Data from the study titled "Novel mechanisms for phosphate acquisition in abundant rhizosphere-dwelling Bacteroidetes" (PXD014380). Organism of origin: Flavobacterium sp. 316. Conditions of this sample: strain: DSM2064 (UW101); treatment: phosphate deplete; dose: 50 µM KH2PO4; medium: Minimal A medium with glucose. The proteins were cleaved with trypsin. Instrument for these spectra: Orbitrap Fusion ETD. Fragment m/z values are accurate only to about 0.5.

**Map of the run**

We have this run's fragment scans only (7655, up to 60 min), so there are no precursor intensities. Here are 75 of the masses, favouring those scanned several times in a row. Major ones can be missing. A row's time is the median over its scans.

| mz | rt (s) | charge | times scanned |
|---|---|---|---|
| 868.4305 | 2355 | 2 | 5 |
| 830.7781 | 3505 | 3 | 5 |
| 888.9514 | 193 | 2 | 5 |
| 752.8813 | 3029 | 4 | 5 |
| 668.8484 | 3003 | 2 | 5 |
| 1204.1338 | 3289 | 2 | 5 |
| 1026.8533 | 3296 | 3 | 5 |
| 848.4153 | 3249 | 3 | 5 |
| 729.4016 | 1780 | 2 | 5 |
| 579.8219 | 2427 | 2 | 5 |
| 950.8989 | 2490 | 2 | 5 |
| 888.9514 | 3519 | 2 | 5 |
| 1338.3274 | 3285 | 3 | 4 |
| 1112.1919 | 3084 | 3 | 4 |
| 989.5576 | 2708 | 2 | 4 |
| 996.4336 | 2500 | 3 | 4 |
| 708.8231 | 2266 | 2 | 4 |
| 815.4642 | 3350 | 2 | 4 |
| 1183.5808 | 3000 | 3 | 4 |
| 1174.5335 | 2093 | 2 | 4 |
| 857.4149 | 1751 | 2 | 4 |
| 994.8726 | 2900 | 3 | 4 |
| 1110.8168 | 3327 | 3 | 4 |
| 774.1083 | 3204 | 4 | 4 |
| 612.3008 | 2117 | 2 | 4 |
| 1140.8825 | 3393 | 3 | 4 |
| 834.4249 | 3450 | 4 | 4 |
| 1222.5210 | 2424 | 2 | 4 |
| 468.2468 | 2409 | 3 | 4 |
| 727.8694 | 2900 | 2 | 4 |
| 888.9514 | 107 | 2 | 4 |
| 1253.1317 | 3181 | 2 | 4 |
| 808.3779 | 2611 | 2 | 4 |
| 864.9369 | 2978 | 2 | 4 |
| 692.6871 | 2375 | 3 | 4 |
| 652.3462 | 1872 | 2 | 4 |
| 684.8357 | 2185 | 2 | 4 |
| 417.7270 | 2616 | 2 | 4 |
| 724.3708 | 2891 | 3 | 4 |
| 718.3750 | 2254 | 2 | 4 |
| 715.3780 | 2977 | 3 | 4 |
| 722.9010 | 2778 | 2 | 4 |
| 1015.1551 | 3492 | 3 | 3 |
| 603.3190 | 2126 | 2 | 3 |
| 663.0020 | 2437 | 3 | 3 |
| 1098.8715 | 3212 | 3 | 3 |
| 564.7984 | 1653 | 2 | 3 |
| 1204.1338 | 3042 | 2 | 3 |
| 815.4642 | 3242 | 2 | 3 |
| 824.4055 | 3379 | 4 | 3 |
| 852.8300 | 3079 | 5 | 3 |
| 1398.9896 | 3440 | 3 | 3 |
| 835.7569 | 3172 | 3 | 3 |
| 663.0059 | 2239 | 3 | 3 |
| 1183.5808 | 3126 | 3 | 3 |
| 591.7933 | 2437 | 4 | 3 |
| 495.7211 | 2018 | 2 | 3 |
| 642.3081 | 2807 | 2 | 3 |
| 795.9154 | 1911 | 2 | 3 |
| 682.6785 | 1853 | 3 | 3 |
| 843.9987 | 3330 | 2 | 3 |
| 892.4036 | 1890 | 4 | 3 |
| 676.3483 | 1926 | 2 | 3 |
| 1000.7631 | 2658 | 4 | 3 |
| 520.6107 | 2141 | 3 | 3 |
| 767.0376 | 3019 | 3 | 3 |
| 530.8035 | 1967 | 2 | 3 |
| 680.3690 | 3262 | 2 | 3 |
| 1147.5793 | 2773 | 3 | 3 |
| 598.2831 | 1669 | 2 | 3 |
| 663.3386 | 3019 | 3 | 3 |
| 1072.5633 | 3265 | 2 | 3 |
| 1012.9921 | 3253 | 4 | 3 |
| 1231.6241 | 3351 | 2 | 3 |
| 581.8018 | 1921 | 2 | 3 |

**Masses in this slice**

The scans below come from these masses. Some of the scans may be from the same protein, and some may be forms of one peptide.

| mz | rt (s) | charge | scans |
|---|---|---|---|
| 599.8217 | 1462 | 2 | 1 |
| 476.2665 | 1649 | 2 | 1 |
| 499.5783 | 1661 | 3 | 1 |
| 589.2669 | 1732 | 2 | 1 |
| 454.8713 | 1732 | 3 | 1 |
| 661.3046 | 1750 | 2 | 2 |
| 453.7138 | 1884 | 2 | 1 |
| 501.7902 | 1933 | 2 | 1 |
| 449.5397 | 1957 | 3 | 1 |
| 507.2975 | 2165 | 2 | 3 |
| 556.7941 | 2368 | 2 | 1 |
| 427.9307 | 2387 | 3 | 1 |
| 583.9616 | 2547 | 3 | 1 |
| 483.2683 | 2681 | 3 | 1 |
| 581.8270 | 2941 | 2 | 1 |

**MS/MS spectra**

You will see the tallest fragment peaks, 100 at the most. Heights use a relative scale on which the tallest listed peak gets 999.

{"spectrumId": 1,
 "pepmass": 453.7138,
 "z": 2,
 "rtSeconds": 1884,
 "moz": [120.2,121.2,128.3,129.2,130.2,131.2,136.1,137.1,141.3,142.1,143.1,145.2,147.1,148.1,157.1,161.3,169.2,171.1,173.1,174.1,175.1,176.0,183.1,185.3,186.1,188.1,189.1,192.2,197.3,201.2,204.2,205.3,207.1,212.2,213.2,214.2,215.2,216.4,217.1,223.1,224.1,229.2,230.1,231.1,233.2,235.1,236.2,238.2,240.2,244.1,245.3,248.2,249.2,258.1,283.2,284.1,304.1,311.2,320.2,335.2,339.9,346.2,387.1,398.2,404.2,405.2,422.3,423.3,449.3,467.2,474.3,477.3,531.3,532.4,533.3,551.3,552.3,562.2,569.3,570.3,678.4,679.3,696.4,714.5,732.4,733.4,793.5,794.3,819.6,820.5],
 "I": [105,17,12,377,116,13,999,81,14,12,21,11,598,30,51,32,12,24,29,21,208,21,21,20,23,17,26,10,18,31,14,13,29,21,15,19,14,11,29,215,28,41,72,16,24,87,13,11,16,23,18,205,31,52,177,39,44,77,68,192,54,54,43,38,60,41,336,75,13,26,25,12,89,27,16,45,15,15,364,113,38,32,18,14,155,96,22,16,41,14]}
Labelled peaks: {"120.2": "imm. F", "129.2": "y1-H2O+", "136.1": "imm. Y", "147.1": "a2+ or y1+", "157.1": "b2-H2O+", "175.1": "b2+", "230.1": "y2-H2O+", "248.2": "y2+", "320.2": "b3-H2O+", "335.2": "y3+", "404.2": "y4-H2O+", "422.3": "y4+", "423.3": "y4+ isotope", "467.2": "b4-H2O+", "551.3": "y5-H2O+", "569.3": "y5+", "570.3": "y5+ isotope", "732.4": "y6+", "733.4": "y6+ isotope"}
Best match: SSYFSSTK
Reliability: confident, 99%
Protein: T9SS C-terminal target domain-containing protein (NU08_0578, A0A444W292, Flavobacterium anhuiense)

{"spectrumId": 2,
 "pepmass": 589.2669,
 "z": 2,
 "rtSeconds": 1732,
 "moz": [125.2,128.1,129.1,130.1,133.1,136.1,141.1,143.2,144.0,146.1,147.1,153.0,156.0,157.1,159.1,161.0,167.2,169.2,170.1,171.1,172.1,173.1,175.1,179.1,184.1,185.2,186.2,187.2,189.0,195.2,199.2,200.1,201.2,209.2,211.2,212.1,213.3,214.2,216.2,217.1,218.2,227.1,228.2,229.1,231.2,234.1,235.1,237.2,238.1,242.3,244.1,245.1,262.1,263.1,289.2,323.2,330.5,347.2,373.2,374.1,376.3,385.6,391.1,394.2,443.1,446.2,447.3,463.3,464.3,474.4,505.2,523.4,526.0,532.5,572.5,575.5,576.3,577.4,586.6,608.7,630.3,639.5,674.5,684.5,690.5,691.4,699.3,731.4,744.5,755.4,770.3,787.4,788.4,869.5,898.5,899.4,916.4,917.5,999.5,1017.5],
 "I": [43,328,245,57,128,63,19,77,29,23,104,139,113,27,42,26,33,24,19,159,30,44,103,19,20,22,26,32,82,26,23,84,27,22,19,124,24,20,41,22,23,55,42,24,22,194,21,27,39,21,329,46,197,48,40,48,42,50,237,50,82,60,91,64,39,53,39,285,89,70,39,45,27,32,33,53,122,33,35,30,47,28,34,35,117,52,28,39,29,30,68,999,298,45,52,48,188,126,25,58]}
Labelled peaks: {"147.1": "y1+", "159.1": "imm. W", "227.1": "b2-NH3+", "244.1": "b2+", "262.1": "y2+", "373.2": "y4-NH3+ or b3-H2O+", "391.1": "b3+", "576.3": "y5+", "577.4": "y5+ isotope", "690.5": "y7+", "691.4": "y7+ isotope", "787.4": "y8+", "898.5": "b9-H2O+", "916.4": "b9+", "917.5": "b9+ isotope"}
Best match: QDFPGGWAGDK
Reliability: confident, 99%
Protein: Glycosidase (SAMN02927916_0532, A0ABY0L7K2, Flavobacterium anhuiense)

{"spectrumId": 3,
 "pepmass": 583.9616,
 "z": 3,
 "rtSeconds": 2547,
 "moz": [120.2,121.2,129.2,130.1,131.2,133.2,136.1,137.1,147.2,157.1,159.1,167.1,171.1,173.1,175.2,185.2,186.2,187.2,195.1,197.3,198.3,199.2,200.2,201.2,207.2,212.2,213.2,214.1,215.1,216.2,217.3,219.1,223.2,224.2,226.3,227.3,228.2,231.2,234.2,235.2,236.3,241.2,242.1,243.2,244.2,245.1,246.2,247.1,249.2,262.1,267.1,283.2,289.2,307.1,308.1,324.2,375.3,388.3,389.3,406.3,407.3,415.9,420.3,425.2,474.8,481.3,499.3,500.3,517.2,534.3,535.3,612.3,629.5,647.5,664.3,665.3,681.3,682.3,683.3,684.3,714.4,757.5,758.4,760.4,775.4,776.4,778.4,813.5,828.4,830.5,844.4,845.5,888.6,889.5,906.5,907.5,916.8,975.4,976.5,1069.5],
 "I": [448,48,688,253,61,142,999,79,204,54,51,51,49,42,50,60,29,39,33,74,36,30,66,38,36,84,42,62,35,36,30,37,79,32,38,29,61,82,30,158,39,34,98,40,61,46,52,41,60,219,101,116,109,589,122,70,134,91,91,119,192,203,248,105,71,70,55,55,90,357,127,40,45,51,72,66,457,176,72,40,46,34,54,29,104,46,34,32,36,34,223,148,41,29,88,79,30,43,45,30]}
Labelled peaks: {"120.2": "imm. F", "129.2": "y1-H2O+", "136.1": "imm. Y", "147.2": "y1+", "214.1": "a2+", "242.1": "b2+", "289.2": "y2-H2O+", "307.1": "y2+", "388.3": "b6++", "406.3": "b9+++", "420.3": "y3+", "499.3": "b4-H2O+", "517.2": "y4-NH3+ or b4+", "534.3": "y4+", "664.3": "y5-NH3+", "681.3": "y5+", "682.3": "y5+ isotope", "757.5": "b6-H2O+", "775.4": "b6+", "776.4": "b6+ isotope", "844.4": "y6+", "845.5": "y6+ isotope", "906.5": "b7+", "975.4": "y7+", "1069.5": "b8+"}
Best match: KIKFEEMYFNLC(+57.02)K
Reliability: confident, 99%
Protein: T9SS C-terminal target domain-containing protein (NU08_0578, A0A444W292, Flavobacterium anhuiense)

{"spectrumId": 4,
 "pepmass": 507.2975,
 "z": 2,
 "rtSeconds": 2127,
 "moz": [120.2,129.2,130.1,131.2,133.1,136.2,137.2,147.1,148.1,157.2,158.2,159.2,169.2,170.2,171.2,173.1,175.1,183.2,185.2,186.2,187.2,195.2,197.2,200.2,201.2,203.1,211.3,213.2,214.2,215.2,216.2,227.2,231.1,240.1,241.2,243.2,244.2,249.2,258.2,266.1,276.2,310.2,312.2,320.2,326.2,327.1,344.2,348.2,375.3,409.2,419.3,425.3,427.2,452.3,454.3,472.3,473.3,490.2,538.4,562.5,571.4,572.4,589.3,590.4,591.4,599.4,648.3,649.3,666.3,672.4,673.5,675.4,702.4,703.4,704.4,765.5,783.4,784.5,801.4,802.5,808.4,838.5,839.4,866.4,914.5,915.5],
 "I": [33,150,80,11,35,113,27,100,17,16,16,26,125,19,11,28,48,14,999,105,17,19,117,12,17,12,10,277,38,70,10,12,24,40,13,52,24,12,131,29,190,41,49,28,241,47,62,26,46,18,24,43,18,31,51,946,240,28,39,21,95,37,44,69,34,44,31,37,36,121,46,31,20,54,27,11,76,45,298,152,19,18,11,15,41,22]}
Labelled peaks: {"129.2": "y1-H2O+", "147.1": "y1+", "185.2": "a2+", "213.2": "b2+", "258.2": "y2-H2O+", "276.2": "y2+", "375.3": "y3+", "425.3": "b4-H2O+", "454.3": "y4-H2O+", "472.3": "y4+", "473.3": "y4+ isotope", "571.4": "y5+", "572.4": "y5+ isotope", "672.4": "y6+", "673.5": "y6+ isotope", "783.4": "y7-H2O+", "801.4": "y7+", "802.5": "y7+ isotope", "914.5": "y8+", "915.5": "y8+ isotope"}
Best match: VLETVPVEK
Reliability: confident, 99%
Protein: Uncharacterized protein (BB050_00036, A0AAC9CYS2, Flavobacterium anhuiense)

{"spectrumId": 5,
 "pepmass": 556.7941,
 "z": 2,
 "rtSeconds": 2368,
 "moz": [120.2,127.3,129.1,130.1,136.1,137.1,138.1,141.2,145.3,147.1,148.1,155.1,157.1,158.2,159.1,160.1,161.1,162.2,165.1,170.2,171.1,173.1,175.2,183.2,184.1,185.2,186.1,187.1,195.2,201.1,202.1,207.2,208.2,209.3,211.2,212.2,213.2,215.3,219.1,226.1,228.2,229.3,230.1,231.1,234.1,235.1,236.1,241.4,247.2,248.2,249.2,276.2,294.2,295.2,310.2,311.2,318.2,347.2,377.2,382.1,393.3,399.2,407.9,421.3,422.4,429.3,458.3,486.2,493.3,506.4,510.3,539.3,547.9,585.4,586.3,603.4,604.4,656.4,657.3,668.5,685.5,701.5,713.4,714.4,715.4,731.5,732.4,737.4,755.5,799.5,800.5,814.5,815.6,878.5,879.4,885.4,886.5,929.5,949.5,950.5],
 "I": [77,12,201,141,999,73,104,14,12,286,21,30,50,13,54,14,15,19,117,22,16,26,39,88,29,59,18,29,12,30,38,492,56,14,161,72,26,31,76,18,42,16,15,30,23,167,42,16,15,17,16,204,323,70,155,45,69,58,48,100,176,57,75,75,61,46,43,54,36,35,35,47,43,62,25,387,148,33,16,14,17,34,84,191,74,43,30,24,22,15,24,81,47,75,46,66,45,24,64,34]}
Labelled peaks: {"120.2": "imm. F", "129.1": "y1-H2O+", "147.1": "y1+", "207.2": "a2+", "235.1": "b2+", "276.2": "y2-H2O+", "294.2": "y2+", "382.1": "b3+", "393.3": "y3+", "506.4": "y4+", "510.3": "b4+", "603.4": "y5+", "604.4": "y5+ isotope", "713.4": "y6-H2O+", "714.4": "y6-NH3+", "715.4": "y6-NH3+ isotope", "731.5": "y6+", "878.5": "y7+", "879.4": "y7+ isotope"}
Best match: YAM(+15.99)QPLVFK
Reliability: confident, 99%
Protein: C-terminal processing protease CtpA/Prc, contains a PDZ domain (prc_3, A0AAC9D0W5, Flavobacterium anhuiense)

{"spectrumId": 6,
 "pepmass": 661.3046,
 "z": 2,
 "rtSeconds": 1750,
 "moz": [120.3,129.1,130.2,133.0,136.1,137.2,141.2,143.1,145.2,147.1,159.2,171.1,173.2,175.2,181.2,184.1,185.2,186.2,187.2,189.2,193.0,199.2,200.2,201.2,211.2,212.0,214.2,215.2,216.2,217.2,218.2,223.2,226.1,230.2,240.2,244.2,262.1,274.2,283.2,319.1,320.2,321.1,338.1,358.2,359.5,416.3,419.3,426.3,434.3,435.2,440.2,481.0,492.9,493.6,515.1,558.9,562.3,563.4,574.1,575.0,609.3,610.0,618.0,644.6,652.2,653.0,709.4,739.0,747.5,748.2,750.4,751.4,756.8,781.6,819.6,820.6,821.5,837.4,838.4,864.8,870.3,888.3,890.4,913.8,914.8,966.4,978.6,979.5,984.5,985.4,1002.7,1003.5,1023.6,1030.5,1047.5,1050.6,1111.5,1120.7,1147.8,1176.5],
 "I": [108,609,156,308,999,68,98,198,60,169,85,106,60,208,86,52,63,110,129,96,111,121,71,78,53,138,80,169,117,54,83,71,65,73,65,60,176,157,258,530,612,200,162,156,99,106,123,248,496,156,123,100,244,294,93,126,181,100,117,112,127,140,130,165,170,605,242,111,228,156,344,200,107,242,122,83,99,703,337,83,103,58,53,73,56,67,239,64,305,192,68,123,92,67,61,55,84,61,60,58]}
Compared with scan 1, this peptide measures about 415.18 Da heavier. Moved by the same mass: that scan's y3+ to 750.4 (y7+ here), y4+ to 837.4 (y8+ here), y5+ to 984.5 (y9+ here).
Labelled peaks: {"136.1": "imm. Y", "147.1": "a2+", "175.2": "y1+ or b2+", "244.2": "y2-H2O+", "262.1": "y2+", "319.1": "y3+", "320.2": "b3-H2O+", "338.1": "b3+", "419.3": "y8++", "434.3": "y4+", "435.2": "y4+ isotope", "492.9": "y9++", "562.3": "y5+", "618.0": "y11++", "652.2": "precursor-H2O++", "750.4": "y7+", "751.4": "y7+ isotope", "837.4": "y8+", "838.4": "y8+ isotope", "888.3": "b8+", "966.4": "y9-H2O+", "984.5": "y9+", "1003.5": "b9+"}
Best match: SSYFSSTKDGSR
Reliability: confident, 99%
Protein: T9SS C-terminal target domain-containing protein (NU08_0578, A0A444W292, Flavobacterium anhuiense)

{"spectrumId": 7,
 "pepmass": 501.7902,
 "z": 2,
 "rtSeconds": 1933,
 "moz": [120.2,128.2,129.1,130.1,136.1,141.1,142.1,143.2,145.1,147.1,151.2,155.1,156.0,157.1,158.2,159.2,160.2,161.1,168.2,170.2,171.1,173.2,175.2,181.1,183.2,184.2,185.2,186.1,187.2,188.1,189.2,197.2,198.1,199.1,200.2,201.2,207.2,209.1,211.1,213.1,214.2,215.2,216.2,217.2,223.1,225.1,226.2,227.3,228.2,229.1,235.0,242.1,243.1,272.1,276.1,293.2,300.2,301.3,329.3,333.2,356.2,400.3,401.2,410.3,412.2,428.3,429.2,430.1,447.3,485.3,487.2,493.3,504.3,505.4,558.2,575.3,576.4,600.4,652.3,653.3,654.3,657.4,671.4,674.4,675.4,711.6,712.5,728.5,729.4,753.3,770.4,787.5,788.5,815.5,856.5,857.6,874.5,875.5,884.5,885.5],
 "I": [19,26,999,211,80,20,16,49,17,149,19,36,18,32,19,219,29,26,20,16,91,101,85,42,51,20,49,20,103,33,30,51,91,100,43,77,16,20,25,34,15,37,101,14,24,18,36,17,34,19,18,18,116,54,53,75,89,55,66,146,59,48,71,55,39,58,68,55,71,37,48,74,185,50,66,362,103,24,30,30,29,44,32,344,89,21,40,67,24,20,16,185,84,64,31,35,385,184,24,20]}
Labelled peaks: {"129.1": "y1-H2O+", "147.1": "y1+", "159.2": "imm. W", "198.1": "b2-H2O+", "199.1": "b2-NH3+", "216.2": "b2+", "329.3": "b3+", "333.2": "y2+", "410.3": "b4-H2O+", "428.3": "b4+", "447.3": "y3+", "504.3": "y4+", "505.4": "y4+ isotope", "575.3": "y5+", "576.4": "y5+ isotope", "674.4": "y6+", "675.4": "y6+ isotope", "787.5": "y7+", "788.5": "y7+ isotope", "874.5": "y8+", "875.5": "y8+ isotope"}
Best match: KSIVAGNWK
Reliability: confident, 99%
Protein: Triosephosphate isomerase (tpiA, A0ABY0LFS2, Flavobacterium anhuiense)

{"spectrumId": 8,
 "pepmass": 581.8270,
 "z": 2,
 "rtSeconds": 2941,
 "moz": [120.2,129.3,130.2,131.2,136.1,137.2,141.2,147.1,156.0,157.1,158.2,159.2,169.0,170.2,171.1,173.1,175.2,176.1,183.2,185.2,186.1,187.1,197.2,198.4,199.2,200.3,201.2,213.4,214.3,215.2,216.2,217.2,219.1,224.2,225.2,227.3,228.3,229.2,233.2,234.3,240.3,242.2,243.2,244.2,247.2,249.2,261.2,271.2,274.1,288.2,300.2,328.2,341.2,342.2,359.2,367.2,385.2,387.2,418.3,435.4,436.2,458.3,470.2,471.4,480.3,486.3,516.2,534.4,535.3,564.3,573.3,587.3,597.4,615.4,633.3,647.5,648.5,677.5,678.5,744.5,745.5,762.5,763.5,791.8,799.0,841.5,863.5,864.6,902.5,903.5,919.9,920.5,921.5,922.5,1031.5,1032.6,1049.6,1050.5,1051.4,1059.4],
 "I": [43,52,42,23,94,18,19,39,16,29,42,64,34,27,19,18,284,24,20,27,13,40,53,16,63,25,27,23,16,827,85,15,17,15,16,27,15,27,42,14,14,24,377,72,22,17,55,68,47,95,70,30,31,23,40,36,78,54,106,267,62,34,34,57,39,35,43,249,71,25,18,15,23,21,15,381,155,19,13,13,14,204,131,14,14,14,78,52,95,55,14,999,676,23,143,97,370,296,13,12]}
Labelled peaks: {"120.2": "imm. F", "157.1": "y1-H2O+", "158.2": "y1-NH3+", "175.2": "y1+", "215.2": "a2+", "243.2": "b2+", "271.2": "y2-NH3+", "288.2": "y2+", "300.2": "b3+", "418.3": "y3-NH3+", "435.4": "y3+", "436.2": "y3+ isotope", "516.2": "b5+", "534.4": "y4+", "535.3": "y4+ isotope", "647.5": "y5+", "648.5": "y5+ isotope", "762.5": "y6+", "763.5": "y6+ isotope", "863.5": "y7+", "864.6": "y7+ isotope", "902.5": "y8-H2O+", "920.5": "y8+", "921.5": "y8+ isotope", "1031.5": "y9-H2O+", "1049.6": "y9+", "1050.5": "y9+ isotope"}
Best match: IEGTDLVFLR
Reliability: confident, 99%
Protein: 3-isopropylmalate dehydrogenase (leuB, A0ABY0L8E1, Flavobacterium anhuiense)

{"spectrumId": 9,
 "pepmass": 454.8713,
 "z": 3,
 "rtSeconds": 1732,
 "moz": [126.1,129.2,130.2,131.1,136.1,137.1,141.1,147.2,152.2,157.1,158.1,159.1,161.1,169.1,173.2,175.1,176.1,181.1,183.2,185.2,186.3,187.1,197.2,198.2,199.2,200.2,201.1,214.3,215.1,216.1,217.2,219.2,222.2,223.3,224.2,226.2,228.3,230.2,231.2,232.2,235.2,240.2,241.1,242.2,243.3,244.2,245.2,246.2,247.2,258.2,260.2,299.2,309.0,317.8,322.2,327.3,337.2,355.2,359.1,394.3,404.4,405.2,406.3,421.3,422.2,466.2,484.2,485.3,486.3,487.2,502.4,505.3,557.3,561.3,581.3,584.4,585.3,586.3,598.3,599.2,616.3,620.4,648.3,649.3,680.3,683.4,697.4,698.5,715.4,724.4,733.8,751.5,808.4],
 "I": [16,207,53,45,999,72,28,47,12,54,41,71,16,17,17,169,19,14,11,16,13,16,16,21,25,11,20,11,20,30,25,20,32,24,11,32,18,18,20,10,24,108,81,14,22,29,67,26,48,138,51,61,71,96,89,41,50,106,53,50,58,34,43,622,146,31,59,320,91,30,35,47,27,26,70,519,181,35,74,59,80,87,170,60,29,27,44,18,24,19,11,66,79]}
Labelled peaks: {"136.1": "imm. Y", "157.1": "y1-H2O+", "175.1": "y1+", "240.2": "b2-H2O+", "258.2": "b2+", "322.2": "y2+", "355.2": "b3-H2O+", "484.2": "b4-H2O+", "485.3": "y3+", "486.3": "y3+ isotope", "598.3": "b5-H2O+", "616.3": "b5+", "648.3": "y4+", "649.3": "y4+ isotope", "697.4": "b6-H2O+", "698.5": "b6-H2O+ isotope", "715.4": "b6+"}
Best match: EKDENVYYM(+15.99)R
Reliability: confident, 99%
Protein: Outer membrane protein assembly factor BamB (bamB_1, A0AAC9CZX8, Flavobacterium anhuiense)

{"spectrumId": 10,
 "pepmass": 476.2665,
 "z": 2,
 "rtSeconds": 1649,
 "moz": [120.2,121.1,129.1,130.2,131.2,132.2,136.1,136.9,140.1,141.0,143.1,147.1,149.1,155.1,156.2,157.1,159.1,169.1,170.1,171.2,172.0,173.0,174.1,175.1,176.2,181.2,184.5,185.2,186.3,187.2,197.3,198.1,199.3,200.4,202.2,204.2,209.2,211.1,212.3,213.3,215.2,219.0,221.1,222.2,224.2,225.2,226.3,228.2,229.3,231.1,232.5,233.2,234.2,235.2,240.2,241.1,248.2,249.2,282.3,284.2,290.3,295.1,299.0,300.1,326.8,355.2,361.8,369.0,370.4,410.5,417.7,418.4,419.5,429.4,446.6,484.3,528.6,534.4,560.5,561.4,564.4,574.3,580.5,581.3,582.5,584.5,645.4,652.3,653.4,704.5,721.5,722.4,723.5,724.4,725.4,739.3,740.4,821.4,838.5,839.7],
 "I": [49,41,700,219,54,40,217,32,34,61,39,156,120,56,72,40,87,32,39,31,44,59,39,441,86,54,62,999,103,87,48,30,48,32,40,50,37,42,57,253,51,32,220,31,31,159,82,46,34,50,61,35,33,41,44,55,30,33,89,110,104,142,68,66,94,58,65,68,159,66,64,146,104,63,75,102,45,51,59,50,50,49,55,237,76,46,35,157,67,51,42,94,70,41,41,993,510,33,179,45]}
Labelled peaks: {"136.1": "imm. Y", "175.1": "y1+", "185.2": "a2+", "213.3": "b2+", "282.3": "b3-H2O+", "290.3": "y2+", "326.8": "y5++", "370.4": "y6++", "418.4": "y3+", "534.4": "b5+", "581.3": "y4+", "582.5": "y4+ isotope", "645.4": "b6-NH3+", "652.3": "y5+", "653.4": "y5+ isotope", "722.4": "y6-NH3+", "739.3": "y6+", "740.4": "y6+ isotope", "838.5": "y7+"}
Best match: LVSAYKDR
Reliability: confident, 99%
Protein: Thiol-disulfide oxidoreductase ResA (resA_6, A0AAC9D185, Flavobacterium anhuiense)

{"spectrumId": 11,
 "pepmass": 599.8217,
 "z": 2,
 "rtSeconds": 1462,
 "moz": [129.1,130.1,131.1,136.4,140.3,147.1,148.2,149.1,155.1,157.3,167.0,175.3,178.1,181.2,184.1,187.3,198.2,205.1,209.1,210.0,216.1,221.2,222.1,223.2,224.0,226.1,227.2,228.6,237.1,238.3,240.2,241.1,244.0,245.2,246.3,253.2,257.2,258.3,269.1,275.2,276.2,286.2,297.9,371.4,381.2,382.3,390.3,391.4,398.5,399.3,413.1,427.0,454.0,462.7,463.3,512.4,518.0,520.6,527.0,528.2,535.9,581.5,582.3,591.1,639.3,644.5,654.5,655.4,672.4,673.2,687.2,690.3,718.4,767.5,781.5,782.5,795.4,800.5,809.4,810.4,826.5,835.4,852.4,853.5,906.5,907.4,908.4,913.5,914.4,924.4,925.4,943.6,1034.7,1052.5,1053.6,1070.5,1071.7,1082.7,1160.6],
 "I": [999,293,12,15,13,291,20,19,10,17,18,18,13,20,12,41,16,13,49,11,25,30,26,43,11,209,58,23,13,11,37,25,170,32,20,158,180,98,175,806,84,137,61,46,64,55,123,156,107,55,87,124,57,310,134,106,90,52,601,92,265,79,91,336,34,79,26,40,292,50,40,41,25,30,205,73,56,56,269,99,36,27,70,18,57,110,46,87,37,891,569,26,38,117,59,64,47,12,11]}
Labelled peaks: none made
Best match: unknown

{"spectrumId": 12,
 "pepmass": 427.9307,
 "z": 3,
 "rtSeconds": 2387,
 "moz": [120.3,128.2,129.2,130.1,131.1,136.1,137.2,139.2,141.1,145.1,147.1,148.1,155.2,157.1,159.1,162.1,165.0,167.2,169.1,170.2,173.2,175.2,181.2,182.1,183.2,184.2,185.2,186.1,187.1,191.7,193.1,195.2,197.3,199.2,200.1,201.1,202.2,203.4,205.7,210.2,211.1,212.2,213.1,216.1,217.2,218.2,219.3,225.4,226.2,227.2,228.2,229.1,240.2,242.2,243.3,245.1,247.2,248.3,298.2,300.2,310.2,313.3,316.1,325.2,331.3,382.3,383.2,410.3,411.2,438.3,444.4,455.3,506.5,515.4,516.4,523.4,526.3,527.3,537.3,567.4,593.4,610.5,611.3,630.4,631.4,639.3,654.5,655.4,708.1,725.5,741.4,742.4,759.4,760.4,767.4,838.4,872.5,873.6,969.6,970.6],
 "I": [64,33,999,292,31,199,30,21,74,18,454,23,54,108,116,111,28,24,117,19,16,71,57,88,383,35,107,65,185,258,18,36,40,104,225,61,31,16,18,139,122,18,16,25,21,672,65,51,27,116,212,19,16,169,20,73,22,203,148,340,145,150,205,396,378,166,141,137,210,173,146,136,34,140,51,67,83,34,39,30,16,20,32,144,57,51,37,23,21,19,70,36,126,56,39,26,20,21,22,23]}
Labelled peaks: {"129.2": "y1-H2O+", "147.1": "y1+", "157.1": "b3++", "200.1": "y2-H2O+", "218.2": "y2+", "242.2": "b2+", "313.3": "b3+", "316.1": "y6++", "331.3": "y3+", "382.3": "a4+", "410.3": "b4+", "411.2": "b8-NH3++ or b8-H2O++", "444.4": "y4+", "515.4": "y5+", "516.4": "y5+ isotope", "523.4": "b5+", "630.4": "y6+", "631.4": "y6+ isotope", "741.4": "y7-H2O+", "759.4": "y7+", "760.4": "y7+ isotope", "767.4": "b7+", "838.4": "b8+", "872.5": "y8+", "969.6": "y9+"}
Best match: IKAPIEDALIAK
Reliability: confident, 99%
Protein: SnoaL-like domain-containing protein (BB050_01286, A0AAC9CYB3, Flavobacterium anhuiense)

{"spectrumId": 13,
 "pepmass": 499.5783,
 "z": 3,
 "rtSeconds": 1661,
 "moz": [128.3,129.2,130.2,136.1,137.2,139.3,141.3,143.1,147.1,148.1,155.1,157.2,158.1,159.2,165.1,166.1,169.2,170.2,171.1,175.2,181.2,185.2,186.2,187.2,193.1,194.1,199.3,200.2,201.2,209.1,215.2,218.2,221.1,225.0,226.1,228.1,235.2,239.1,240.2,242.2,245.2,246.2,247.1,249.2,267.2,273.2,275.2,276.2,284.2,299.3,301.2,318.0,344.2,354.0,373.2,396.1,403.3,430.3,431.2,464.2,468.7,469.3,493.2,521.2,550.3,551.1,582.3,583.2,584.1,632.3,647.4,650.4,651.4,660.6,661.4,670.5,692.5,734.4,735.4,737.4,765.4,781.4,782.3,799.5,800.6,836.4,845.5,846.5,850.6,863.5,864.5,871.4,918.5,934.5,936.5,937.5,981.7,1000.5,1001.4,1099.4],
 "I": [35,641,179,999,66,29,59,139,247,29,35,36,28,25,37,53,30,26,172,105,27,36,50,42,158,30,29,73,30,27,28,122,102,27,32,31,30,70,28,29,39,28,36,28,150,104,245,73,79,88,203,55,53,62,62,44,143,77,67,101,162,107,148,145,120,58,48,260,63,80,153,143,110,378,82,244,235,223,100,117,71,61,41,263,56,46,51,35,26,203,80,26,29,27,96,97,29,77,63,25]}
Labelled peaks: none made
Best match: no reliable match

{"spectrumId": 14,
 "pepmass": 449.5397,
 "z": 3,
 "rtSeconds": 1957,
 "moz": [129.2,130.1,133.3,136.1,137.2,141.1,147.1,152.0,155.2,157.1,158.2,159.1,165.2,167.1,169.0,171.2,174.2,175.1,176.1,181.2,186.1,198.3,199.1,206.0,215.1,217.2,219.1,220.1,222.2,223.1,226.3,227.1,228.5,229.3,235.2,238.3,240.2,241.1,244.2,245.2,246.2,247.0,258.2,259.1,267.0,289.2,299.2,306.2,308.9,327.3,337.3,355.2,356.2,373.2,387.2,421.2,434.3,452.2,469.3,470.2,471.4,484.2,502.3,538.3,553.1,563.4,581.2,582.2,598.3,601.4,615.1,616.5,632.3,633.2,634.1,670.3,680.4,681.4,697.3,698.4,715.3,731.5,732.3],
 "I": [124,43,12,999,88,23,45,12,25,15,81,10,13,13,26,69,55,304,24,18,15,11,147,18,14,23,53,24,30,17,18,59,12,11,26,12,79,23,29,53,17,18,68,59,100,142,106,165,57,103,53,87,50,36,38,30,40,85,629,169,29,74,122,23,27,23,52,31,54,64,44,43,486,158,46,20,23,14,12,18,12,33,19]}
Against scan 9, the neutral mass is about 15.99 Da lighter. Recurring here: scan 9's b2+ and y1+. Shifted by that mass: scan 9's y2+ to 306.2, y3+ to 469.3, y4+ to 632.3.
Labelled peaks: {"136.1": "imm. Y", "158.2": "y1-NH3+", "175.1": "y1+", "240.2": "b2-H2O+", "258.2": "b2+", "289.2": "y2-NH3+", "306.2": "y2+", "355.2": "b3-H2O+", "373.2": "b3+", "452.2": "y3-NH3+", "469.3": "y3+", "470.2": "y3+ isotope", "484.2": "b4-H2O+", "502.3": "b4+", "598.3": "b5-H2O+", "632.3": "y4+", "633.2": "y4+ isotope"}
Best match: EKDENVYYMR
Reliability: confident, 99%
Protein: Outer membrane protein assembly factor BamB (bamB_1, A0AAC9CZX8, Flavobacterium anhuiense)

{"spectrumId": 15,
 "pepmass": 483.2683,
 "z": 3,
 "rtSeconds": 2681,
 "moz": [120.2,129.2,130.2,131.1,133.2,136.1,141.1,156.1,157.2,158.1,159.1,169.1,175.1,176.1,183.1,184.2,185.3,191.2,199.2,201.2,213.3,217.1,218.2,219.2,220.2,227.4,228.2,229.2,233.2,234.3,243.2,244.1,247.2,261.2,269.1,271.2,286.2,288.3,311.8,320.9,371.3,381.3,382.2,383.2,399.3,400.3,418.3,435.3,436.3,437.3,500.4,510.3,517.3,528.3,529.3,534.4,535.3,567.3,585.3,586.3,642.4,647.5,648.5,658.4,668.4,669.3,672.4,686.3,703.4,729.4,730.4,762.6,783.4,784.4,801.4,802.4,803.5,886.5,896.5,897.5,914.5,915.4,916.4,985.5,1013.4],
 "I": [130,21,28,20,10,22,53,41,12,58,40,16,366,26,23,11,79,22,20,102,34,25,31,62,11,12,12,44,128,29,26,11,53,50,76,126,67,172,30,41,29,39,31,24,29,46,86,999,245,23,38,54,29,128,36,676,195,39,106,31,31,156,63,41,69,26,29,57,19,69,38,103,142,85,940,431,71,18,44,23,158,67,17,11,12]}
Relative to scan 8, this peptide measures about 285.14 Da heavier. Recurring here: that scan's y1+, y2+, y3+, y4+, y5+ and y6+. Shifted by that mass: that scan's b2+ to 528.3 (b4+ here), b3+ to 585.3 (b5+ here), b5+ to 801.4 (b7+ here).
Labelled peaks: {"120.2": "imm. F", "158.1": "y1-NH3+", "175.1": "y1+", "271.2": "y2-NH3+", "286.2": "b2+", "288.3": "y2+", "371.3": "a3+", "381.3": "b3-H2O+", "399.3": "b3+", "418.3": "y3-NH3+", "435.3": "y3+", "436.3": "y3+ isotope", "510.3": "b4-H2O+", "528.3": "b4+", "529.3": "b4+ isotope", "534.4": "y4+", "535.3": "y4+ isotope", "567.3": "b5-H2O+", "585.3": "b5+", "586.3": "b5+ isotope", "647.5": "y5+", "648.5": "y5+ isotope", "668.4": "b6-H2O+", "686.3": "b6+", "762.6": "y6+", "783.4": "b7-H2O+", "784.4": "b7-H2O+ isotope", "801.4": "b7+", "802.4": "b7+ isotope", "896.5": "b8-H2O+", "914.5": "b8+", "915.4": "b8+ isotope"}
Best match: ERIEGTDLVFLR
Reliability: confident, 99%
Protein: 3-isopropylmalate dehydrogenase (leuB, A0ABY0L8E1, Flavobacterium anhuiense)

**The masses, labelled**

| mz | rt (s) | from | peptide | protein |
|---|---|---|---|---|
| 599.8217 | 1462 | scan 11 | no label | - |
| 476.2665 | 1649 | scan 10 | LVSAYKDR | Thiol-disulfide oxidoreductase ResA (A0AAC9D185) |
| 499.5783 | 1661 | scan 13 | no label | - |
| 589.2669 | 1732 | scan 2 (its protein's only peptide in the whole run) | QDFPGGWAGDK | Glycosidase (A0ABY0L7K2) (rests on one peptide) |
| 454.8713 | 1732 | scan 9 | EKDENVYYM(+15.99)R | Outer membrane protein assembly factor BamB (A0AAC9CZX8) |
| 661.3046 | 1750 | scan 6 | SSYFSSTKDGSR | T9SS C-terminal target domain-containing protein (A0A444W292) |
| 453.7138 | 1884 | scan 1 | SSYFSSTK | T9SS C-terminal target domain-containing protein (A0A444W292) |
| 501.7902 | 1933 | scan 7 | KSIVAGNWK | tpiA |
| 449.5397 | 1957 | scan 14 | EKDENVYYMR | Outer membrane protein assembly factor BamB (A0AAC9CZX8) |
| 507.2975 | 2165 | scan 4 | VLETVPVEK | Uncharacterized protein (A0AAC9CYS2) |
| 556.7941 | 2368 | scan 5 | YAM(+15.99)QPLVFK | C-terminal processing protease CtpA/Prc, contains a PDZ domain (A0AAC9D0W5) |
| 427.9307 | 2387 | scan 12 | IKAPIEDALIAK | SnoaL-like domain-containing protein (A0AAC9CYB3) |
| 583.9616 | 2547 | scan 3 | KIKFEEMYFNLC(+57.02)K | T9SS C-terminal target domain-containing protein (A0A444W292) |
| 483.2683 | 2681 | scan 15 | ERIEGTDLVFLR | leuB |
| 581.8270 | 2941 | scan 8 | IEGTDLVFLR | leuB |

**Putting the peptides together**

- Scans 1, 3 and 6: 3 peptides of T9SS C-terminal target domain-containing protein (NU08_0578, A0A444W292, Flavobacterium anhuiense). These scans cover residues 260-271 and 357-369 of its 430 residues.
- Scans 8 and 15: 2 peptides of 3-isopropylmalate dehydrogenase (leuB, A0ABY0L8E1, Flavobacterium anhuiense). These scans cover residues 124-135 of its 351 residues.